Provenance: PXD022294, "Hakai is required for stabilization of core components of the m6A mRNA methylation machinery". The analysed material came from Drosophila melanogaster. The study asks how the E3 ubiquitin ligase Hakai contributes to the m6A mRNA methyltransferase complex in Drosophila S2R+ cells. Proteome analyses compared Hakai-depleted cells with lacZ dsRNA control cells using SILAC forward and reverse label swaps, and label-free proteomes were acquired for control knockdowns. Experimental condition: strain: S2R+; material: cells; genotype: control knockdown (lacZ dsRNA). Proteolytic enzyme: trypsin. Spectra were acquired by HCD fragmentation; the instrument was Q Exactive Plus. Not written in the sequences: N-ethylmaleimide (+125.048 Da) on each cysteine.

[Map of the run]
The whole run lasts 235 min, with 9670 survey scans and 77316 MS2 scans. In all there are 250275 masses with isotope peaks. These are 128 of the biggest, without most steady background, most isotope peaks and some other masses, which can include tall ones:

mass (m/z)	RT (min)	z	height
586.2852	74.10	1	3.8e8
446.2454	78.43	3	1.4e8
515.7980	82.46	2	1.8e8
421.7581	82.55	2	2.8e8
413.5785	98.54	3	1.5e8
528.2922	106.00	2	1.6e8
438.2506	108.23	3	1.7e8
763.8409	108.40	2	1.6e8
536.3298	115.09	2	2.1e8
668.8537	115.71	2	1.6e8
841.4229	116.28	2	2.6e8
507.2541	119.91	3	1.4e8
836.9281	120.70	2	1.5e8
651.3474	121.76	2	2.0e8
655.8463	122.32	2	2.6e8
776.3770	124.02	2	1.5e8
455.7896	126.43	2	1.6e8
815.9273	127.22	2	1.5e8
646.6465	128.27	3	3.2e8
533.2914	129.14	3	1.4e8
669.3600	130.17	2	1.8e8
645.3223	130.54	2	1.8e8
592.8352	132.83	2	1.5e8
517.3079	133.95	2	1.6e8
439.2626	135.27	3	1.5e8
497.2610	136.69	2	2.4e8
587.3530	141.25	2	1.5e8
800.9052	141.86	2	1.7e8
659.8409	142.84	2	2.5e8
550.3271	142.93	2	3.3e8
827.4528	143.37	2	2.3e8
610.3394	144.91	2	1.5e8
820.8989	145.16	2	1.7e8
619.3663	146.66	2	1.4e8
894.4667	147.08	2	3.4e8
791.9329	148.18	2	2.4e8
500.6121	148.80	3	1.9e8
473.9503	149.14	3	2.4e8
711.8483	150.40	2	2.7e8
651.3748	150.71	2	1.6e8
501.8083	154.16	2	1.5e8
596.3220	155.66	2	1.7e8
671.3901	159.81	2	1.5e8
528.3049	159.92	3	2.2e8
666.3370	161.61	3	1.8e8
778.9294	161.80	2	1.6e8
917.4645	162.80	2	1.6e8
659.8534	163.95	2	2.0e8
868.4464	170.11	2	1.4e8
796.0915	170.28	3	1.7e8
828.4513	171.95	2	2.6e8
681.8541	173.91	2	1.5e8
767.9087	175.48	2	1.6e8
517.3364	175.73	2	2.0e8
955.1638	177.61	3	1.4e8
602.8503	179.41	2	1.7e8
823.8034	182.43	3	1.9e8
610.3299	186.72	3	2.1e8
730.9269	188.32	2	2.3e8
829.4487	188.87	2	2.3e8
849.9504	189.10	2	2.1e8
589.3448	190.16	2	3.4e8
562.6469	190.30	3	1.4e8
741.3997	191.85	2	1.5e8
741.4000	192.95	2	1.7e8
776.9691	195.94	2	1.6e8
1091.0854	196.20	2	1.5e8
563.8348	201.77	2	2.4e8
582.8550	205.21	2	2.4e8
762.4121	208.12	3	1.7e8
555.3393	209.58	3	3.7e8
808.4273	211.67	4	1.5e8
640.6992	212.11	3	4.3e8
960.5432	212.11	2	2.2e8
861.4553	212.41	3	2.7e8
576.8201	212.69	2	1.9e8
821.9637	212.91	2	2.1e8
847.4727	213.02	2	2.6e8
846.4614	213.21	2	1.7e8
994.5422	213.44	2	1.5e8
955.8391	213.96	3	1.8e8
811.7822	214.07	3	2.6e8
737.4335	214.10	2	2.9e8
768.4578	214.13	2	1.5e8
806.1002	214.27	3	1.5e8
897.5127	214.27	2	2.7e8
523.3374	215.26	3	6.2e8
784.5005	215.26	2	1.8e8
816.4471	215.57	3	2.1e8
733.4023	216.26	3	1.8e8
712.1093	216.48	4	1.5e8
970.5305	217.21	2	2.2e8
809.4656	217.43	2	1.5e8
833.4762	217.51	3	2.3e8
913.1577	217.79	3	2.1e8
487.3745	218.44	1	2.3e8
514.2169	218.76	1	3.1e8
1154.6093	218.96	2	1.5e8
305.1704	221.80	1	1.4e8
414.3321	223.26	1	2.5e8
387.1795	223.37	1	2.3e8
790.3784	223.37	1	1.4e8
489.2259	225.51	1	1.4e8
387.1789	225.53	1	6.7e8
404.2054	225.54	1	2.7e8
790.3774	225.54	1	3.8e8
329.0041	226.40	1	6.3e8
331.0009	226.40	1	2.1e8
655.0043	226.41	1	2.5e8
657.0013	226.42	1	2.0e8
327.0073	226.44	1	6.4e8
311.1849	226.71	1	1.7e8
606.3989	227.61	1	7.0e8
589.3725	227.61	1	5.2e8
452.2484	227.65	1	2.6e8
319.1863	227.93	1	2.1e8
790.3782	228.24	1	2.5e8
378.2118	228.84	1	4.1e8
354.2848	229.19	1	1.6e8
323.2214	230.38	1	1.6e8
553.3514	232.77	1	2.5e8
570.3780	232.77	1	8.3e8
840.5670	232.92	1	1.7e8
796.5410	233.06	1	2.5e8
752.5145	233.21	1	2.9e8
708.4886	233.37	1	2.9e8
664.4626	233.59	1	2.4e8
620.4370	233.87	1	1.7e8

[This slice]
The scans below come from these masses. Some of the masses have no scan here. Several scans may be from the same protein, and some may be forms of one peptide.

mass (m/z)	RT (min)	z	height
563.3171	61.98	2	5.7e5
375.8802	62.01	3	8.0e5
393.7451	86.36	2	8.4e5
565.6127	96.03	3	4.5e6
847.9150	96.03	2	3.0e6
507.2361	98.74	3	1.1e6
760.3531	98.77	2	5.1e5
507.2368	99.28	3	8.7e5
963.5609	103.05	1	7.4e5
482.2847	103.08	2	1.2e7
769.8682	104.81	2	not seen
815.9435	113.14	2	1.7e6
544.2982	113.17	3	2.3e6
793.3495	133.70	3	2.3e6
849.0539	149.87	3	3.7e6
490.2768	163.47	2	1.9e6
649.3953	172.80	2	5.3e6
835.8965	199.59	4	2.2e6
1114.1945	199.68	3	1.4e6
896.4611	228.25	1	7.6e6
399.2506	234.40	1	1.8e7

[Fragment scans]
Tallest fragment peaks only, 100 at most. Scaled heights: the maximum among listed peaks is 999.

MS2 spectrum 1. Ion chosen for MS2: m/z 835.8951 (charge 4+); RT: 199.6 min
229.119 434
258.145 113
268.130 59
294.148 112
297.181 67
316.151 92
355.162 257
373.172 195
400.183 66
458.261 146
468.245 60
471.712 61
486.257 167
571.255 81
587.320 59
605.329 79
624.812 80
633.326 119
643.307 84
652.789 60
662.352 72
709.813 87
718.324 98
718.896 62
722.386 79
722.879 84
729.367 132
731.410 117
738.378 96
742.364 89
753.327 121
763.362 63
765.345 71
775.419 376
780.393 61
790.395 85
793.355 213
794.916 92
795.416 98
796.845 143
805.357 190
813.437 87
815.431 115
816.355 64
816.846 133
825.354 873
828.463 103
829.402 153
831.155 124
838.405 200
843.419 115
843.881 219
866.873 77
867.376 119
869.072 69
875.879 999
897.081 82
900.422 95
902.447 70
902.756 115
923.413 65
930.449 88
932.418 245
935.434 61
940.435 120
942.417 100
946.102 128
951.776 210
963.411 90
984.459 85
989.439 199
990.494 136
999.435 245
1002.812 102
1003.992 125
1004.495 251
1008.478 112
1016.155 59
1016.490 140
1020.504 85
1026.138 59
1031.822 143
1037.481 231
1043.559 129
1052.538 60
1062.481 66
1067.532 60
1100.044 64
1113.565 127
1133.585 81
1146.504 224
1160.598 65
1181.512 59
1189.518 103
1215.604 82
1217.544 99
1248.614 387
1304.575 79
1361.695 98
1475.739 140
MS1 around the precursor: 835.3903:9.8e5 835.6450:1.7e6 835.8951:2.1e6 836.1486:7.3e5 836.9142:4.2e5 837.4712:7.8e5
First choice: DLSGLFTVKGDDINLTGSSNSAFGHSFGGYM[+15.9949]K with an M+2 precursor, firm
From: Cleavage and polyadenylation specificity factor subunit 1 (Cpsf160, Q9V726)
What each peak is: b2 = 229.119, LSG internal = 258.145, y2 = 294.148, b3 = 316.151, b4-H2O = 355.162, b4 = 373.172, a5 = 458.261, b5-H2O = 468.245, y8 2+ = 471.712, b5 = 486.257, y5 = 571.255, a6 = 605.329, b12 2+ = 624.812, b6 = 633.326, y12 2+ = 652.789, y13 2+ = 709.813, y6 = 718.324, b14-H2O 2+ = 729.367, b14 2+ = 738.378, y14 2+ = 753.327, y23 3+ = 793.355, b15 2+ = 794.916, b15 2+ M+1 = 795.416, y15 2+ = 796.845, y7 = 805.357, b8-H2O = 815.431, y16-H2O 2+ = 816.355, y16-NH3 2+ = 816.846, y16 2+ = 825.354, y17-CH4SO 2+ = 843.881, y17-H2O 2+ = 866.873, y17-H2O 2+ M+1 = 867.376, y25 3+ = 869.072, y17 2+ = 875.879, y18-CH4SO 2+ = 900.422, y26 3+ = 902.756, y18-H2O 2+ = 923.413, y18 2+ = 932.418, y9-CH4SO = 935.434, y8 = 942.417, y27 3+ = 951.776, y19 2+ = 989.439, y9 = 999.435, y29 3+ = 1008.478, y30 3+ = 1037.481, b11 = 1133.585, y10 = 1146.504, y23 2+ = 1189.518, y11 = 1217.544, b12 = 1248.614, y12 = 1304.575, b13 = 1361.695, b14 = 1475.739

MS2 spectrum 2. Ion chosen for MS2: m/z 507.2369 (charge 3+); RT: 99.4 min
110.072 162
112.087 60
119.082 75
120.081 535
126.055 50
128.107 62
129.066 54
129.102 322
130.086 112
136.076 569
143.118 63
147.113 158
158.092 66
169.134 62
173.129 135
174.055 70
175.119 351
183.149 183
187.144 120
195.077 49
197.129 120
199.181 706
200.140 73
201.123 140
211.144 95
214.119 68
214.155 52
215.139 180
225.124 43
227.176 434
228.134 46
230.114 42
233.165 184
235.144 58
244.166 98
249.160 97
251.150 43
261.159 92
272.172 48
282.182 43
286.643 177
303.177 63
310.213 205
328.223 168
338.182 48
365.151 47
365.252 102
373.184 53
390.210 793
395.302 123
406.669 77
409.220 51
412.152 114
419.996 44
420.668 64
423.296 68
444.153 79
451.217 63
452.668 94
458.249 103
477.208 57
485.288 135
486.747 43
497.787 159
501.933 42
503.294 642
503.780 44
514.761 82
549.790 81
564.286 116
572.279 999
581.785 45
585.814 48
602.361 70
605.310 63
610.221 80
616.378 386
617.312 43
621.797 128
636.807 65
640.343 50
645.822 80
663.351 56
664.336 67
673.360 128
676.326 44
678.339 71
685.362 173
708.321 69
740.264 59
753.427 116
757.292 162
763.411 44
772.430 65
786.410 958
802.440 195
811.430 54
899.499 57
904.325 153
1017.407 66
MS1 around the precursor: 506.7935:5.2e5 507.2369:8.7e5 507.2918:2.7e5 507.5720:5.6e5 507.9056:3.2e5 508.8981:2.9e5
First choice: NDQHDFM[+15.9949]LLSQR, firm
From: Cleavage and polyadenylation specificity factor subunit 1 (Cpsf160, Q9V726)
What each peak is: imm H = 110.072, imm R-NH3 = 112.087, imm F = 120.081, y1-NH3 = 158.092, y1 = 175.119, y2 = 303.177, y3-NH3 = 373.184, y3 = 390.210, b7-NH3 2+ = 444.153, b7 2+ = 452.668, y4-H2O = 485.288, y4 = 503.294, y9-CH4SO 2+ = 549.790, y9 2+ = 581.785, b5 = 610.221, y5 = 616.378, y10-H2O 2+ = 636.807, y10 2+ = 645.822, b6-NH3 = 740.264, b6 = 757.292, y6 = 763.411, b7 = 904.325, b8 = 1017.407

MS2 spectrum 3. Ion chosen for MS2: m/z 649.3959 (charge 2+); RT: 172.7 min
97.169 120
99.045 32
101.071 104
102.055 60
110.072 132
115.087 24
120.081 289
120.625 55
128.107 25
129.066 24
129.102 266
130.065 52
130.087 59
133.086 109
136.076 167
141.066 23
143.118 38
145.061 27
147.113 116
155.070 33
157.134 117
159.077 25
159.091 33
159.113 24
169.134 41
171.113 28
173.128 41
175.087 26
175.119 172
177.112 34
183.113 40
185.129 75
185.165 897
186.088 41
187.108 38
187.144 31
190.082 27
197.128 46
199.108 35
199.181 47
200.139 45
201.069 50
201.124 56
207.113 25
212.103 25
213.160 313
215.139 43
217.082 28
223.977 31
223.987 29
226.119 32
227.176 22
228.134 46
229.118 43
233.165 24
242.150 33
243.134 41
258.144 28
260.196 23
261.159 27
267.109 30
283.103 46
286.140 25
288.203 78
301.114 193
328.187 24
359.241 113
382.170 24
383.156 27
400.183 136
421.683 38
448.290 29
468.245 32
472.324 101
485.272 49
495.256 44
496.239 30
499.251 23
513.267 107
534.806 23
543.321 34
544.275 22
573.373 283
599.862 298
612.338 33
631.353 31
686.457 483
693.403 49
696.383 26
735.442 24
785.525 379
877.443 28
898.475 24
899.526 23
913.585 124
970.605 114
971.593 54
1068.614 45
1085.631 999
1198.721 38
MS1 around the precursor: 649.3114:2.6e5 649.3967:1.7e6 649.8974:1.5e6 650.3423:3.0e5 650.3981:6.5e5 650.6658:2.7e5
First choice: VLN[+0.9840]GQVITLALR, firm
From: Cleavage and polyadenylation specificity factor subunit 1 (Cpsf160, Q9V726)
What each peak is: imm Q = 101.071, LA-CO internal = 157.134, y1 = 175.119, LA internal = 185.129, a2 = 185.165, GQ internal = 186.088, IT-CO internal = 187.144, IT-H2O internal = 197.128, QV-CO internal = 200.139, LN[+0.9840]-CO internal = 201.124, b2 = 213.160, IT internal = 215.139, QV internal = 228.134, LN[+0.9840] internal = 229.118, LN[+0.9840]G internal = 286.140, y2 = 288.203, N[+0.9840]GQ internal = 301.114, b3 = 328.187, y3 = 359.241, N[+0.9840]GQV internal = 400.183, y8-H2O 2+ = 448.290, y4 = 472.324, a5 = 485.272, b5-H2O = 495.256, b5-NH3 = 496.239, b5 = 513.267, y10-NH3 2+ = 534.806, y10 2+ = 543.321, y5 = 573.373, y11 2+ = 599.862, b6 = 612.338, y6 = 686.457, y7 = 785.525, y8 = 913.585, y9 = 970.605, y10-NH3 = 1068.614, y10 = 1085.631, y11 = 1198.721

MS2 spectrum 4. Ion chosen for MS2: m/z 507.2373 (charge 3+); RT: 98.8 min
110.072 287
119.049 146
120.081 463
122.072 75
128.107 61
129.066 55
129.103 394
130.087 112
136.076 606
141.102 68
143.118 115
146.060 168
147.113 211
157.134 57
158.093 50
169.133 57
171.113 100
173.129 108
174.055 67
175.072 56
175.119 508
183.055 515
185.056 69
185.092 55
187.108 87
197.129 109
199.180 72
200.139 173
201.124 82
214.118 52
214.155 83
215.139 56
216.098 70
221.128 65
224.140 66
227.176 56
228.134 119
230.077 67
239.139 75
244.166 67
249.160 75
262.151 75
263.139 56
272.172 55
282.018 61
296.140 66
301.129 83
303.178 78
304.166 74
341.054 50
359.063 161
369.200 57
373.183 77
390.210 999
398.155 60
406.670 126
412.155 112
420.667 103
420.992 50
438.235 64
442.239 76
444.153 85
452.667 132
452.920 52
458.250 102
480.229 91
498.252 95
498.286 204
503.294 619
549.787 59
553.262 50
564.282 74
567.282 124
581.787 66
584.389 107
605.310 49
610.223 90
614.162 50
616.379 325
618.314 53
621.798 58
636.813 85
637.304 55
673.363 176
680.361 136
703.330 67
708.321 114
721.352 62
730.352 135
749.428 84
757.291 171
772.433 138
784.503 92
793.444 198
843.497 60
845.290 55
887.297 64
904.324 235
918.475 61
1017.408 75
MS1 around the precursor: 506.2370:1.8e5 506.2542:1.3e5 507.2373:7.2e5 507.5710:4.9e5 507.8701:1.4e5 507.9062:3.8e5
The same precursor as scan 2. Recurring here: scan 2's b7 2+, b8, y1, y2, y3, y4, y5 and y9 2+.
First choice: NDQHDFM[+15.9949]LLSQR, firm
From: Cleavage and polyadenylation specificity factor subunit 1 (Cpsf160, Q9V726)
What each peak is: imm H = 110.072, imm F = 120.081, y1-NH3 = 158.093, y1 = 175.119, b2 = 230.077, y2 = 303.178, y3-NH3 = 373.183, y3 = 390.210, b7-NH3 2+ = 444.153, b7 2+ = 452.667, y4 = 503.294, y9-CH4SO 2+ = 549.787, y9 2+ = 581.787, b5 = 610.223, y5 = 616.379, y10-H2O 2+ = 636.813, y10-NH3 2+ = 637.304, y11 2+ = 703.330, b6 = 757.291, b7-NH3 = 887.297, b7 = 904.324, b8 = 1017.408

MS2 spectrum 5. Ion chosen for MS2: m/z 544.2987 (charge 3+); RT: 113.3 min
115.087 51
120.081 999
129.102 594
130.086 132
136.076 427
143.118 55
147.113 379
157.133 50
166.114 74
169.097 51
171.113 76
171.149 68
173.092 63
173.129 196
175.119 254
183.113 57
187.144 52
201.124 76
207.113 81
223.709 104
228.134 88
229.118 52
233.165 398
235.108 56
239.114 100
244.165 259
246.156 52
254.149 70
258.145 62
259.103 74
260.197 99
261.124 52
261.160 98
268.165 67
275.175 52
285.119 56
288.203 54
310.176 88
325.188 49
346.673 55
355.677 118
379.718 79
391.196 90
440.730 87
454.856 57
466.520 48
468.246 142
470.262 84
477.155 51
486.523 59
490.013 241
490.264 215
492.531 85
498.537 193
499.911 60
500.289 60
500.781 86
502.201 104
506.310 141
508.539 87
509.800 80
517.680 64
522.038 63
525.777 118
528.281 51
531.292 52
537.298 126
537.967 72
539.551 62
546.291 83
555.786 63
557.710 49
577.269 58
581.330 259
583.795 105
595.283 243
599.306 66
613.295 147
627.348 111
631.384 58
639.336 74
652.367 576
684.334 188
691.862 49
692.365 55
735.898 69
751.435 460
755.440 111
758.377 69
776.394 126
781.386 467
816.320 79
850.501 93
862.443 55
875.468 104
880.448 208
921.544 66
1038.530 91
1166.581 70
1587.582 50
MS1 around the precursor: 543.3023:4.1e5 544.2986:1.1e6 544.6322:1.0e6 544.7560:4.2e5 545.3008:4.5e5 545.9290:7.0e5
First choice: HTISSSPAVVAISAYK, firm
From: Cleavage and polyadenylation specificity factor subunit 1 (Cpsf160, Q9V726)
What each peak is: y1-H2O = 129.102, y1-NH3 = 130.086, imm Y = 136.076, y1 = 147.113, b2 = 239.114, PAV internal = 268.165, y2 = 310.176, b7-H2O 2+ = 346.673, b7 2+ = 355.677, b8 2+ = 391.196, b9 2+ = 440.730, y4 = 468.246, b10 2+ = 490.264, y10 2+ = 509.800, b11 2+ = 525.777, y5 = 581.330, b6-H2O = 595.283, b6 = 613.295, y6 = 652.367, y7 = 751.435, b8 = 781.386, y8 = 850.501, b9-H2O = 862.443, b9 = 880.448, y9 = 921.544

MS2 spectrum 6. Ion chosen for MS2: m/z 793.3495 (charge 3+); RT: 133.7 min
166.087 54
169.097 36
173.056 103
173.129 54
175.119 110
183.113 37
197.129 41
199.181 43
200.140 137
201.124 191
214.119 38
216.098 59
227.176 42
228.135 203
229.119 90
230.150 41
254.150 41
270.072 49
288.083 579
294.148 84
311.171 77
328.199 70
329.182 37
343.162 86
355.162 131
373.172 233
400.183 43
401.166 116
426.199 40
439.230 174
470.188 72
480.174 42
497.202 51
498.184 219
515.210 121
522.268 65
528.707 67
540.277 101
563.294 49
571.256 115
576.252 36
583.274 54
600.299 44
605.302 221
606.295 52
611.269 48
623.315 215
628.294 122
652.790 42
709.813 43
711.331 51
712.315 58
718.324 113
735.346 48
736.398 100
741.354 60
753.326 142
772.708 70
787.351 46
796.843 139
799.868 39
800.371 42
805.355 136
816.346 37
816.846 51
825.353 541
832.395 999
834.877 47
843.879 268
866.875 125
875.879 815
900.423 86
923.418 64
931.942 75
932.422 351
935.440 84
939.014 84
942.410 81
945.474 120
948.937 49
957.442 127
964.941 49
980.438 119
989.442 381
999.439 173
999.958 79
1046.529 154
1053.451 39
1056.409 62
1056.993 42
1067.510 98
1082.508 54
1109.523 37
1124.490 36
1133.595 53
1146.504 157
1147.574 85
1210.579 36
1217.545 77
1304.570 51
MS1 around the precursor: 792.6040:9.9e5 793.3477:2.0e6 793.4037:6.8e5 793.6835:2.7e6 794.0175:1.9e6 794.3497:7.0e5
First choice: GDDINLTGSSNSAFGHSFGGYM[+15.9949]K, firm
From: Cleavage and polyadenylation specificity factor subunit 1 (Cpsf160, Q9V726)
What each peak is: b2 = 173.056, IN-CO internal = 200.140, DI-CO internal = 201.124, IN internal = 228.135, DI internal = 229.119, y2-CH4SO = 230.150, b3-H2O = 270.072, b3 = 288.083, y2 = 294.148, NLT-H2O internal = 311.171, NLT internal = 329.182, DIN internal = 343.162, a4 = 373.172, b4 = 401.166, b5-H2O = 497.202, b5-NH3 = 498.184, b5 = 515.210, y5 = 571.256, a6 = 600.299, b6-NH3 = 611.269, b6 = 628.294, y12 2+ = 652.790, y13 2+ = 709.813, b7-H2O = 711.331, b7-NH3 = 712.315, y6 = 718.324, y7-CH4SO = 741.354, y14 2+ = 753.326, b16 2+ = 787.351, y15 2+ = 796.843, y7 = 805.355, y16-H2O 2+ = 816.346, y16-NH3 2+ = 816.846, y16 2+ = 825.353, y17-CH4SO 2+ = 843.879, y17-H2O 2+ = 866.875, y17 2+ = 875.879, y18-CH4SO 2+ = 900.423, y18-H2O 2+ = 923.418, y18 2+ = 932.422, y9-CH4SO = 935.440, y8 = 942.410, y19-CH4SO 2+ = 957.442, y19-H2O 2+ = 980.438, y19 2+ = 989.442, y9 = 999.439, y10-CH4SO = 1082.508, y10 = 1146.504, y11 = 1217.545, y12 = 1304.570

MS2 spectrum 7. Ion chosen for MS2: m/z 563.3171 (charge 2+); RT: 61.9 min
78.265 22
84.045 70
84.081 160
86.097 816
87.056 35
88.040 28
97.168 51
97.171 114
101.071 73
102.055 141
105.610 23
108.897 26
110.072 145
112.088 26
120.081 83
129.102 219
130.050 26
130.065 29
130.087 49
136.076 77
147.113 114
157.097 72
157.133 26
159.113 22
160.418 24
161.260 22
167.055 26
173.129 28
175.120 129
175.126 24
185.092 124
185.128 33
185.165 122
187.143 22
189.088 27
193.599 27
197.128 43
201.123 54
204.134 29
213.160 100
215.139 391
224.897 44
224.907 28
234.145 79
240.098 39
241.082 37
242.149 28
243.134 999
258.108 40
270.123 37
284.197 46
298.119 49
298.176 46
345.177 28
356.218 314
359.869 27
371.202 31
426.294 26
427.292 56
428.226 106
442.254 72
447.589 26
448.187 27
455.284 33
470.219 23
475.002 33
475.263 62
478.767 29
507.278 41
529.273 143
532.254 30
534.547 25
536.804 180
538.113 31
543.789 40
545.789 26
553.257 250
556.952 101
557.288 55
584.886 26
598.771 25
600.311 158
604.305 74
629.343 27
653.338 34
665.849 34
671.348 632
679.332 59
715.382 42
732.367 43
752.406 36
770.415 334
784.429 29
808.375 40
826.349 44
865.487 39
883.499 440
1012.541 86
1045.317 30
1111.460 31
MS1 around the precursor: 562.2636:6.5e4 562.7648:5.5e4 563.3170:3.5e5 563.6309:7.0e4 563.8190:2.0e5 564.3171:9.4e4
First choice: IELVAATGHSK, firm
From: Cleavage and polyadenylation specificity factor subunit 1 (Cpsf160, Q9V726)
What each peak is: imm E-H2O = 84.045, imm K-NH3 = 84.081, imm L/I = 86.097, imm E = 102.055, imm H = 110.072, y1-H2O = 129.102, y1-NH3 = 130.087, y1 = 147.113, LV-CO internal = 185.165, LV internal = 213.160, a2 = 215.139, y2 = 234.145, VAA internal = 242.149, b2 = 243.134, LVA internal = 284.197, b3 = 356.218, y3 = 371.202, a4 = 427.292, y4 = 428.226, y9 2+ = 442.254, b4 = 455.284, y5 = 529.273, y6 = 600.311, y7-H2O = 653.338, y7 = 671.348, y8-H2O = 752.406, y8 = 770.415, y9-H2O = 865.487, y9 = 883.499, y10 = 1012.541

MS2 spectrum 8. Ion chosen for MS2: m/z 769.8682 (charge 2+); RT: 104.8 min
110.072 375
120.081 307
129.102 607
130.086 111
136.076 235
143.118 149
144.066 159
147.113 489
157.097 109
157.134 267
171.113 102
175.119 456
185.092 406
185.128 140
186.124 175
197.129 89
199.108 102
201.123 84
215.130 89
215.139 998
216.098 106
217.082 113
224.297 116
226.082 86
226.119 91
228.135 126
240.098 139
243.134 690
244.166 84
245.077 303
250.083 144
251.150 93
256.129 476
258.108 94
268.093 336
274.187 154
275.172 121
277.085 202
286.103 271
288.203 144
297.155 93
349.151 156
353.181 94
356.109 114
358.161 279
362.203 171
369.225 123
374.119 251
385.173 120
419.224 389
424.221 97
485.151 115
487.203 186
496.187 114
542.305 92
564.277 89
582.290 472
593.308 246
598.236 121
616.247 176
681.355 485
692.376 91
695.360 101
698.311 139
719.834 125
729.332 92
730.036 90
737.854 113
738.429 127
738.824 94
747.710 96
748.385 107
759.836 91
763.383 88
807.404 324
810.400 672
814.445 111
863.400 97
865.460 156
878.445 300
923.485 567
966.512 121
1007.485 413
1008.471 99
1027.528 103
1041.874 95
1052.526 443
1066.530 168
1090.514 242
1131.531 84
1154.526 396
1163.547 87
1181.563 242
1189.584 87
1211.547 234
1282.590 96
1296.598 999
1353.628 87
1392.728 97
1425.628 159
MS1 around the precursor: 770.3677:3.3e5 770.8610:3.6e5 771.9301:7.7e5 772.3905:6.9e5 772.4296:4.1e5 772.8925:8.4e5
First choice: IEDEELEVYGSGAK, firm
From: Cleavage and polyadenylation specificity factor subunit 1 (Cpsf160, Q9V726)
What each peak is: y1-H2O = 129.102, y1-NH3 = 130.086, imm Y = 136.076, y1 = 147.113, y2-NH3 = 201.123, a2 = 215.139, SGA internal = 216.098, b2 = 243.134, y3 = 275.172, EDE-H2O internal = 356.109, b3 = 358.161, y4 = 362.203, EDE internal = 374.119, y5 = 419.224, b4 = 487.203, y6-H2O = 564.277, y6 = 582.290, b5-H2O = 598.236, b5 = 616.247, y7 = 681.355, b6 = 729.332, y8 = 810.400, y9 = 923.485, y10 = 1052.526, y11 = 1181.563, y12 = 1296.598, y13 = 1425.628

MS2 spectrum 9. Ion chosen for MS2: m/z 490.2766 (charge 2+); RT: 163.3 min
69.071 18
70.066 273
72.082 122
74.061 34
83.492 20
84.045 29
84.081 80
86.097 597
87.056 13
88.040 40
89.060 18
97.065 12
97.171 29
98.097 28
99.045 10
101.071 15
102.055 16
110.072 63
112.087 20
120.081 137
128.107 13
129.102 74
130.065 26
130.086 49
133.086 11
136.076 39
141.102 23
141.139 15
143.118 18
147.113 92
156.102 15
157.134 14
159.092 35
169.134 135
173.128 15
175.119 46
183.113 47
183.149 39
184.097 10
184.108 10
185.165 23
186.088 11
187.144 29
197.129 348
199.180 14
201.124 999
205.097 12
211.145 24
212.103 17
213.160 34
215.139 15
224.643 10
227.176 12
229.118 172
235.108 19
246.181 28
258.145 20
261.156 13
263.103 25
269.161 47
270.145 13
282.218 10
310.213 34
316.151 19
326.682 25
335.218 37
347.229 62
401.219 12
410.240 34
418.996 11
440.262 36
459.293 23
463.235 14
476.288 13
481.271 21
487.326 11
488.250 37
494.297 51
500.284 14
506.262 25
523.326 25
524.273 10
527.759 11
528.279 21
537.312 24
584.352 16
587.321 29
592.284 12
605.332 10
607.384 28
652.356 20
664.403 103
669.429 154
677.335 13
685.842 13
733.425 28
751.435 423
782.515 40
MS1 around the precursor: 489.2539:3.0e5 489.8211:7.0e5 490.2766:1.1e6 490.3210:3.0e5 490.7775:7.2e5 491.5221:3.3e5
First choice: DLSGLFTVK, firm
From: Cleavage and polyadenylation specificity factor subunit 1 (Cpsf160, Q9V726)
What each peak is: imm V = 72.082, imm T = 74.061, imm K-NH3 = 84.081, imm L/I = 86.097, a1 = 88.040, imm F = 120.081, y1-H2O = 129.102, y1-NH3 = 130.086, y1 = 147.113, a2 = 201.124, b2 = 229.118, y2 = 246.181, LSG internal = 258.145, b3 = 316.151, y3 = 347.229, y4-H2O = 476.288, precursor-H2O 2+ = 481.271, y4 = 494.297, y5 = 607.384, y6 = 664.403, y7-H2O = 733.425, y7 = 751.435

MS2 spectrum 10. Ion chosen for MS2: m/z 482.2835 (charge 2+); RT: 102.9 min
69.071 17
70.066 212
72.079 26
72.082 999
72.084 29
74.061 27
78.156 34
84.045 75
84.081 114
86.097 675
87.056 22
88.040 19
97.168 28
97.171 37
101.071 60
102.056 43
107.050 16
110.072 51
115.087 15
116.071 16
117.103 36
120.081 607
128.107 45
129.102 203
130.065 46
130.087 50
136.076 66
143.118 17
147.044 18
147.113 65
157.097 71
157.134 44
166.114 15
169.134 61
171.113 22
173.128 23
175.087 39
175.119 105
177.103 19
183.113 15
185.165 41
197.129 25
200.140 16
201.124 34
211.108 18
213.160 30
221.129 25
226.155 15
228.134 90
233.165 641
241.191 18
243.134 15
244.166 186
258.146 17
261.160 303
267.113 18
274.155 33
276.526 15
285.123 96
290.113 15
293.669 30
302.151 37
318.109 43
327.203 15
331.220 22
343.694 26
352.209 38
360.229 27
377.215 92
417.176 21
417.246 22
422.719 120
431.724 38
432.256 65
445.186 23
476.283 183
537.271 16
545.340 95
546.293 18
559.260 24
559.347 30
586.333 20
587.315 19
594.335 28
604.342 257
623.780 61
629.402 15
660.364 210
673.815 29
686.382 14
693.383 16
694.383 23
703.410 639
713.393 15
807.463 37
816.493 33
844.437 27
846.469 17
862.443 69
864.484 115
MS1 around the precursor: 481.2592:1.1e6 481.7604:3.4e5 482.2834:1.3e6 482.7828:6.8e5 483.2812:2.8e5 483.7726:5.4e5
First choice: FIVQVTTR, firm
From: Cleavage and polyadenylation specificity factor subunit 1 (Cpsf160, Q9V726)
What each peak is: imm V = 72.082, imm T = 74.061, imm Q-NH3 = 84.045, imm L/I = 86.097, imm Q = 101.071, imm F = 120.081, VT-CO internal = 173.128, y1 = 175.119, VT-H2O internal = 183.113, IV-CO internal = 185.165, VQ-CO internal = 200.140, VT internal = 201.124, IV internal = 213.160, VQ internal = 228.134, a2 = 233.165, b2 = 261.160, y5-H2O 2+ = 293.669, VQV internal = 327.203, y6-NH3 2+ = 343.694, y6 2+ = 352.209, b3 = 360.229, y3 = 377.215, y4 = 476.283, y5-H2O = 586.333, y5-NH3 = 587.315, y5 = 604.342, y6-NH3 = 686.382, y6 = 703.410, y7 = 816.493

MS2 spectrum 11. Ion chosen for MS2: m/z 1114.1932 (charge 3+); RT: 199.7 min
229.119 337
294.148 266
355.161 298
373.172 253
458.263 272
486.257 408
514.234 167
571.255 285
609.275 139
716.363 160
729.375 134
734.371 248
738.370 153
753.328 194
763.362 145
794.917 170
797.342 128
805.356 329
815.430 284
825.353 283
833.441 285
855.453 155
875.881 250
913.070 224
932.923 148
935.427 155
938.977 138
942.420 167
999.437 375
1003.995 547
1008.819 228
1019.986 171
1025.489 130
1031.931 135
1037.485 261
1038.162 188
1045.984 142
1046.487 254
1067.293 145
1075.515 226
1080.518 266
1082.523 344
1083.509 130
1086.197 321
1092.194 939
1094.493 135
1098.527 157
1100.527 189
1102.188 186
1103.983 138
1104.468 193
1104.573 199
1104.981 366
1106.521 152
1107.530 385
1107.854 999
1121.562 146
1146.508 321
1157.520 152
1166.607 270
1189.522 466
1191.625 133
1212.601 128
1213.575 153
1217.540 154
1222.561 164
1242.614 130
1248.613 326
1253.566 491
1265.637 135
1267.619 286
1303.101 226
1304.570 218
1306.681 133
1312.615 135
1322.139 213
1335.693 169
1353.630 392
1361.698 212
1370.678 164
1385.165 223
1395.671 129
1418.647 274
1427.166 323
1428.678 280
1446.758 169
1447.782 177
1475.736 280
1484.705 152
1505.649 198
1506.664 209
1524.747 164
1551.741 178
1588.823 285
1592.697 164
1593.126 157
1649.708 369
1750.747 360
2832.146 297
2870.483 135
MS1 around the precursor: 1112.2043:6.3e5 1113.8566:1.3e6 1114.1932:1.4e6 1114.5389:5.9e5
First choice: DLSGLFTVKGDDINLTGSSNSAFGHSFGGYM[+15.9949]K with an M+2 precursor, firm
From: Cleavage and polyadenylation specificity factor subunit 1 (Cpsf160, Q9V726)
What each peak is: b2 = 229.119, y2 = 294.148, b4-H2O = 355.161, b4 = 373.172, a5 = 458.263, b5 = 486.257, y4 = 514.234, y5 = 571.255, y11 2+ = 609.275, b7-H2O = 716.363, b14-H2O 2+ = 729.375, b7 = 734.371, b14 2+ = 738.370, y14 2+ = 753.328, b15 2+ = 794.917, y7 = 805.356, b8-H2O = 815.430, y16 2+ = 825.353, b8 = 833.441, y17 2+ = 875.881, y8 = 942.420, y9 = 999.437, y30 3+ = 1037.485, y20 2+ = 1045.984, y20 2+ M+1 = 1046.487, precursor-CH4SO 3+ = 1092.194, y21-H2O 2+ = 1094.493, precursor-H2O 3+ = 1107.530, precursor-NH3 3+ = 1107.854, y10 = 1146.508, y23-CH4SO 2+ = 1157.520, y23 2+ = 1189.522, y11 = 1217.540, b12 = 1248.613, y24 2+ = 1253.566, b25 2+ = 1267.619, y25 2+ = 1303.101, y12 = 1304.570, y26 2+ = 1353.630, b13 = 1361.698, y27-NH3 2+ = 1418.647, y27 2+ = 1427.166, b14 = 1475.736, y14 = 1505.649, y14 M+1 = 1506.664, b15 = 1588.823, y15 = 1592.697, y16 = 1649.708, y17 = 1750.747

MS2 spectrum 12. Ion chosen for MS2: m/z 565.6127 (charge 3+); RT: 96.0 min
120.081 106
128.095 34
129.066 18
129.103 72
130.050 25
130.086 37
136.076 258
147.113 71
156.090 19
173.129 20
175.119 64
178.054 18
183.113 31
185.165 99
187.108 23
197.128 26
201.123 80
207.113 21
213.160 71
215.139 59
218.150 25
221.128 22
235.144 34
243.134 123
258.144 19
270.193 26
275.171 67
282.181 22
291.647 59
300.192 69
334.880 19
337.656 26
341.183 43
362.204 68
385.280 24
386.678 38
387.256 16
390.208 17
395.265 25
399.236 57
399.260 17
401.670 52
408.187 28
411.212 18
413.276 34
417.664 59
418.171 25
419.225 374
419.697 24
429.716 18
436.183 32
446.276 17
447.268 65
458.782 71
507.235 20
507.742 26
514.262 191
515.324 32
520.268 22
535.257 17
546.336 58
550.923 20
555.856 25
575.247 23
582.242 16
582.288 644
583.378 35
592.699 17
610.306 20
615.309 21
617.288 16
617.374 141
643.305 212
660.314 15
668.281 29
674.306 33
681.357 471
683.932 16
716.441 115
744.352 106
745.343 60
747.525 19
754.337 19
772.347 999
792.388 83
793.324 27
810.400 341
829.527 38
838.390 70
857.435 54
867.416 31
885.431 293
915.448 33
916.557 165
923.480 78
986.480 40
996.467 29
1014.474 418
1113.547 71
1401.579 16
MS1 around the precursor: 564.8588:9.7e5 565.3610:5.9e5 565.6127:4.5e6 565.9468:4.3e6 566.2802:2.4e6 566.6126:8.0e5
Compared with scan 8, the neutral mass is about 156.09 Da heavier. The peaks in common include that scan's y1, y3, y4, y5, y6, y7, y8 and y9. Moved by the same mass: scan 8's b2 to 399.236 (b3 here), b3 to 514.262 (b4 here), b4 to 643.305 (b5 here), b5 to 772.347 (b6 here), b6 to 885.431 (b7 here).
First choice: RIEDEELEVYGSGAK, firm
From: Cleavage and polyadenylation specificity factor subunit 1 (Cpsf160, Q9V726)
What each peak is: GA internal = 129.066, y1-H2O = 129.103, y1-NH3 = 130.086, imm Y = 136.076, y1 = 147.113, y2-NH3 = 201.123, IE-CO internal = 215.139, y2 = 218.150, IE internal = 243.134, y3-NH3 = 258.144, b2 = 270.193, y3 = 275.171, y6 2+ = 291.647, y7 2+ = 341.183, y4 = 362.204, b6 2+ = 386.678, b3 = 399.236, y5 = 419.225, b8 2+ = 507.742, b4 = 514.262, y6 = 582.288, a5 = 615.309, b5 = 643.305, y7 = 681.357, a6 = 744.352, b6-H2O = 754.337, b6 = 772.347, y8-H2O = 792.388, y8 = 810.400, a7 = 857.435, b7-H2O = 867.416, b7 = 885.431, y9 = 923.480, a8 = 986.480, b8-H2O = 996.467, b8 = 1014.474, b9 = 1113.547
Likely co-fragmented peptide: VLSLVAVGSKR (2+, m/z 564.86): y1 = 175.119, b2 = 213.160, b3 = 300.192, b4 = 413.276, y4 = 447.268, y5 = 546.336, b6 = 583.378, y6 = 617.374, y7 = 716.441, y8 = 829.527, y9 = 916.557

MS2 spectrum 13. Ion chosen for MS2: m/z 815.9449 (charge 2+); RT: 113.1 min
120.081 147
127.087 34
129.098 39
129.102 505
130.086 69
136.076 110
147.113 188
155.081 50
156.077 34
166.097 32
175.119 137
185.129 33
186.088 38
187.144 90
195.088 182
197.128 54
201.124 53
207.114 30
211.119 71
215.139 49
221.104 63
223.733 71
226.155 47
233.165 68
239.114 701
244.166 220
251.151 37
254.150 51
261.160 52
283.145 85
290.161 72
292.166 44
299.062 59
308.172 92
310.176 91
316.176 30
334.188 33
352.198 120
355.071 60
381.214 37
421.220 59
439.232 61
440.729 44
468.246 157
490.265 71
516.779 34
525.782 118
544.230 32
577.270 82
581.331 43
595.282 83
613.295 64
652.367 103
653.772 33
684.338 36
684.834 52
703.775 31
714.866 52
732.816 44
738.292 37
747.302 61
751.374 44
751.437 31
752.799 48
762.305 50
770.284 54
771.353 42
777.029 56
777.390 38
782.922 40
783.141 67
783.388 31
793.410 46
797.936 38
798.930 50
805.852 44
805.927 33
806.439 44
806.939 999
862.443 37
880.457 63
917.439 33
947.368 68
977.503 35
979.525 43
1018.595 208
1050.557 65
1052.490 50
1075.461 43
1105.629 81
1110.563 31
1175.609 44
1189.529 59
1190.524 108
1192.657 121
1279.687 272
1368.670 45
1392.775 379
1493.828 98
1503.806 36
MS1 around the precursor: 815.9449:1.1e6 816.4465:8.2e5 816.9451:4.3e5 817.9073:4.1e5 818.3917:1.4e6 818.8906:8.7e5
The same neutral mass as scan 5, at another charge and at about the same time. The peaks in common include that scan's b10 2+, b11 2+, y1, y2, y4, y5, y6 and y7.
First choice: HTISSSPAVVAISAYK, firm
From: Cleavage and polyadenylation specificity factor subunit 1 (Cpsf160, Q9V726)
What each peak is: y1-H2O = 129.102, y1-NH3 = 130.086, imm Y = 136.076, y1 = 147.113, AI internal = 185.129, TI-CO internal = 187.144, TI-H2O internal = 197.128, IS internal = 201.124, a2 = 211.119, TI internal = 215.139, b2-H2O = 221.104, b2 = 239.114, y2-H2O = 292.166, y2 = 310.176, b3-H2O = 334.188, b3 = 352.198, y3 = 381.214, b4-H2O = 421.220, b4 = 439.232, b9 2+ = 440.729, y4 = 468.246, b10 2+ = 490.265, b11-H2O 2+ = 516.779, b11 2+ = 525.782, y5 = 581.331, b6-H2O = 595.282, b6 = 613.295, y6 = 652.367, y7 = 751.437, precursor-H2O 2+ = 806.939, b9-H2O = 862.443, b9 = 880.457, b10 = 979.525, y10 = 1018.595, b11 = 1050.557, y11 = 1105.629, y12 = 1192.657, y13 = 1279.687, y14 = 1392.775, y15 = 1493.828

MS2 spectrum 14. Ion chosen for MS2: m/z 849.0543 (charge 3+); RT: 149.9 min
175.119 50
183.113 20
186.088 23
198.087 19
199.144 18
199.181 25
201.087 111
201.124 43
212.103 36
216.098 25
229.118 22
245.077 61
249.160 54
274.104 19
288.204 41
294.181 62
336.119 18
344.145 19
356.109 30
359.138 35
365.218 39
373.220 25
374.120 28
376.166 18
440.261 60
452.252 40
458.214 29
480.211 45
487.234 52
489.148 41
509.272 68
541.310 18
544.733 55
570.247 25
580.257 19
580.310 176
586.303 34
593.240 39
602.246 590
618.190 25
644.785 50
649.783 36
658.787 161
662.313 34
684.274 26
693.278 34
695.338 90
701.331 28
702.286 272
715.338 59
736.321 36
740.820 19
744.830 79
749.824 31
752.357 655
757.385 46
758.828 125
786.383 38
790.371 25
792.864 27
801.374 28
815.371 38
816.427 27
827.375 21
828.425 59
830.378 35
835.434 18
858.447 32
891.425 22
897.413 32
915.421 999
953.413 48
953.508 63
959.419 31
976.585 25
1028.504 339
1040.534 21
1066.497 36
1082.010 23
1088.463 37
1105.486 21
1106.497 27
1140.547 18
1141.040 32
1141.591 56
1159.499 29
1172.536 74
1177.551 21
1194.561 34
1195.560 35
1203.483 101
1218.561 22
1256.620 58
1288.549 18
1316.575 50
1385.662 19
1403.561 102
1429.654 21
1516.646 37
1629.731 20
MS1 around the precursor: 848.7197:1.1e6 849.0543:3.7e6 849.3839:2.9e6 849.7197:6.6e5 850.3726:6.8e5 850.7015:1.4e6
First choice: AEPNM[+15.9949]KVEDEEDLLYGDAGSAFK with an M+1 precursor, firm
From: Cleavage and polyadenylation specificity factor subunit 1 (Cpsf160, Q9V726)
What each peak is: y3 2+ = 183.113, AGS-H2O internal = 198.087, b2 = 201.087, VE-CO internal = 201.124, PN internal = 212.103, AGS internal = 216.098, VE internal = 229.118, ED internal = 245.077, y2 = 294.181, YGD internal = 336.119, VED internal = 344.145, EDE-H2O internal = 356.109, PNM[+15.9949] internal = 359.138, y3 = 365.218, EDE internal = 374.120, y4 = 452.252, b8 2+ = 458.214, PNM[+15.9949]K internal = 487.234, DEED internal = 489.148, y5 = 509.272, b10 2+ = 580.257, y6 = 580.310, PNM[+15.9949]KV internal = 586.303, b12-H2O 2+ = 693.278, y7 = 695.338, b12 2+ = 702.286, b13-H2O 2+ = 749.824, y8 = 752.357, b13 2+ = 758.828, b7 = 786.383, b14 2+ = 815.371, b8-H2O = 897.413, b8 = 915.421, y10 = 1028.504, y11 = 1141.591, b10 = 1159.499, y21 2+ = 1172.536, y12 = 1256.620, b11 = 1288.549, y13 = 1385.662, b12 = 1403.561, b13 = 1516.646, b14 = 1629.731

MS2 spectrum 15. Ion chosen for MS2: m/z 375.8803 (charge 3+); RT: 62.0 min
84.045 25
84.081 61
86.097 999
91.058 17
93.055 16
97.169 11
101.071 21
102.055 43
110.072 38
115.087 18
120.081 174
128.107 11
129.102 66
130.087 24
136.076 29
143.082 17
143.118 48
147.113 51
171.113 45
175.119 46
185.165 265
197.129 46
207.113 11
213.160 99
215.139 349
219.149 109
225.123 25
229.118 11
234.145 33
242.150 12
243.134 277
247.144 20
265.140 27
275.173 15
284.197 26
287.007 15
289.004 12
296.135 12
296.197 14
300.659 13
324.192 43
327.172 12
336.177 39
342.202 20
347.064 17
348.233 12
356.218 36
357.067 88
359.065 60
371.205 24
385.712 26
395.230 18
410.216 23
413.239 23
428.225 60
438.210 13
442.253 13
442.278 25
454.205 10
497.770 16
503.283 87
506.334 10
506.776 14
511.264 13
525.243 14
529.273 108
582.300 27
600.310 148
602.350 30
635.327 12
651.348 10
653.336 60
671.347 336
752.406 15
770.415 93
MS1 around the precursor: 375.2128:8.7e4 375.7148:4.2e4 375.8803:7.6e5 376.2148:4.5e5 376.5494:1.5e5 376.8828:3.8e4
The same neutral mass as scan 7, at another charge and at about the same time. Recurring here: scan 7's y2, y3, y4, y5, y6, y7, y8 and y9 2+.
First choice: IELVAATGHSK, firm
From: Cleavage and polyadenylation specificity factor subunit 1 (Cpsf160, Q9V726)
What each peak is: imm E-H2O = 84.045, imm K-NH3 = 84.081, imm L/I = 86.097, imm E = 102.055, imm H = 110.072, AA-CO internal = 115.087, y1-H2O = 129.102, y1-NH3 = 130.087, AA internal = 143.082, VA-CO internal = 143.118, y1 = 147.113, VA internal = 171.113, LV-CO internal = 185.165, LV internal = 213.160, a2 = 215.139, b2-H2O = 225.123, y2 = 234.145, VAA internal = 242.150, b2 = 243.134, y5 2+ = 265.140, LVA internal = 284.197, TGH internal = 296.135, y6 2+ = 300.659, ELV-H2O internal = 324.192, y7-H2O 2+ = 327.172, y7 2+ = 336.177, ELV internal = 342.202, b3 = 356.218, y3 = 371.205, y8 2+ = 385.712, y4-H2O = 410.216, ELVA internal = 413.239, y4 = 428.225, y9 2+ = 442.253, y10-H2O 2+ = 497.770, y10 2+ = 506.776, y5-H2O = 511.264, y5 = 529.273, y6-H2O = 582.300, y6 = 600.310, y7-H2O = 653.336, y7 = 671.347, y8-H2O = 752.406, y8 = 770.415

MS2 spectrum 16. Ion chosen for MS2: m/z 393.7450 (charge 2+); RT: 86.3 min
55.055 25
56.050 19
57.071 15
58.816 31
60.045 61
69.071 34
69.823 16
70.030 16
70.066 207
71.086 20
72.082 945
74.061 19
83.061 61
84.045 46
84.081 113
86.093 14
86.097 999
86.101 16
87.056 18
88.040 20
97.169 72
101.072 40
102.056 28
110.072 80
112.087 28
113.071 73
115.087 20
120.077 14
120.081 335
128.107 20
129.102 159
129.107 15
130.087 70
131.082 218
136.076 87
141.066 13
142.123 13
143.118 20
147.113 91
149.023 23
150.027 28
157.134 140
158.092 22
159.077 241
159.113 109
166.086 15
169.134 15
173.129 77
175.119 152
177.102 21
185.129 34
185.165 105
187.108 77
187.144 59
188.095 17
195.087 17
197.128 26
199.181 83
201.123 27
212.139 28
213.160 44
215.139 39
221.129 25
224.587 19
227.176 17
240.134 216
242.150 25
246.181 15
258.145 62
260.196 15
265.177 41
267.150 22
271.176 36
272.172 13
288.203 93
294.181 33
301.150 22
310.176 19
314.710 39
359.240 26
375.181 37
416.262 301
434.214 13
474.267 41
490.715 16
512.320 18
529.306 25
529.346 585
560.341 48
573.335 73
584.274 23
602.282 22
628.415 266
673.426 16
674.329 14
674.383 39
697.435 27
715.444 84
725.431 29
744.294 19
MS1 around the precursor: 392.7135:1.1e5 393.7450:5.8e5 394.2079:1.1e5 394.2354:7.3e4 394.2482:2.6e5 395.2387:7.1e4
First choice: ASVLQLR, firm
From: Cleavage and polyadenylation specificity factor subunit 1 (Cpsf160, Q9V726) (or a close relative)
What each peak is: imm S = 60.045, imm V = 72.082, imm Q-NH3 = 84.045, imm L/I = 86.097, imm Q = 101.072, imm R-NH3 = 112.087, a2 = 131.082, b2-H2O = 141.066, y1-NH3 = 158.092, b2 = 159.077, SV-CO internal = 159.113, y1 = 175.119, VL-CO internal = 185.165, SV internal = 187.108, VL internal = 213.160, b3-H2O = 240.134, LQ internal = 242.150, b3 = 258.145, y4 2+ = 265.177, y2-NH3 = 271.176, y2 = 288.203, y5 2+ = 314.710, y3 = 416.262, y4-NH3 = 512.320, y4 = 529.346, y5 = 628.415, y6-H2O = 697.435, y6 = 715.444

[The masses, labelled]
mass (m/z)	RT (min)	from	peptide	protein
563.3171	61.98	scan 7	IELVAATGHSK	Cpsf160
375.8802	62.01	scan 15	IELVAATGHSK	Cpsf160
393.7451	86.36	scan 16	ASVLQLR	Cpsf160 (or a close relative)
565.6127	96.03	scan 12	RIEDEELEVYGSGAK	Cpsf160
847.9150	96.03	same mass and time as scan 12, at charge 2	RIEDEELEVYGSGAK	Cpsf160
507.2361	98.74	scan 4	NDQHDFM[+15.9949]LLSQR	Cpsf160
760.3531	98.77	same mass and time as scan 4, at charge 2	NDQHDFM[+15.9949]LLSQR	Cpsf160
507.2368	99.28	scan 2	NDQHDFM[+15.9949]LLSQR	Cpsf160
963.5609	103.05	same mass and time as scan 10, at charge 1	FIVQVTTR	Cpsf160
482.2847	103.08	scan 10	FIVQVTTR	Cpsf160
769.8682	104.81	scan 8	IEDEELEVYGSGAK	Cpsf160
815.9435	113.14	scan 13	HTISSSPAVVAISAYK	Cpsf160
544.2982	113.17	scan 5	HTISSSPAVVAISAYK	Cpsf160
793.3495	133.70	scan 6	GDDINLTGSSNSAFGHSFGGYM[+15.9949]K	Cpsf160
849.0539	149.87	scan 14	AEPNM[+15.9949]KVEDEEDLLYGDAGSAFK with an M+1 precursor	Cpsf160
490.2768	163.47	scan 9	DLSGLFTVK	Cpsf160
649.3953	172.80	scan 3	VLN[+0.9840]GQVITLALR	Cpsf160
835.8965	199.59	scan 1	DLSGLFTVKGDDINLTGSSNSAFGHSFGGYM[+15.9949]K with an M+2 precursor	Cpsf160
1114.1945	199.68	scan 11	DLSGLFTVKGDDINLTGSSNSAFGHSFGGYM[+15.9949]K with an M+2 precursor	Cpsf160
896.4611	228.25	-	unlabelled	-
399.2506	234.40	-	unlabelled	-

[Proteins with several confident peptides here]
- Scans 1, 2, 3, 4, 5, 6, 7, 8, 9, 10, 11, 12, 13, 14, 15 and 16: 12 peptides of Cleavage and polyadenylation specificity factor subunit 1 (Cpsf160, Q9V726). These scans cover residues 459-480, 526-536, 577-588, 625-632, 668-679 and 692-762 of its 1455 residues. 1 of the peptides could also come from a close relative.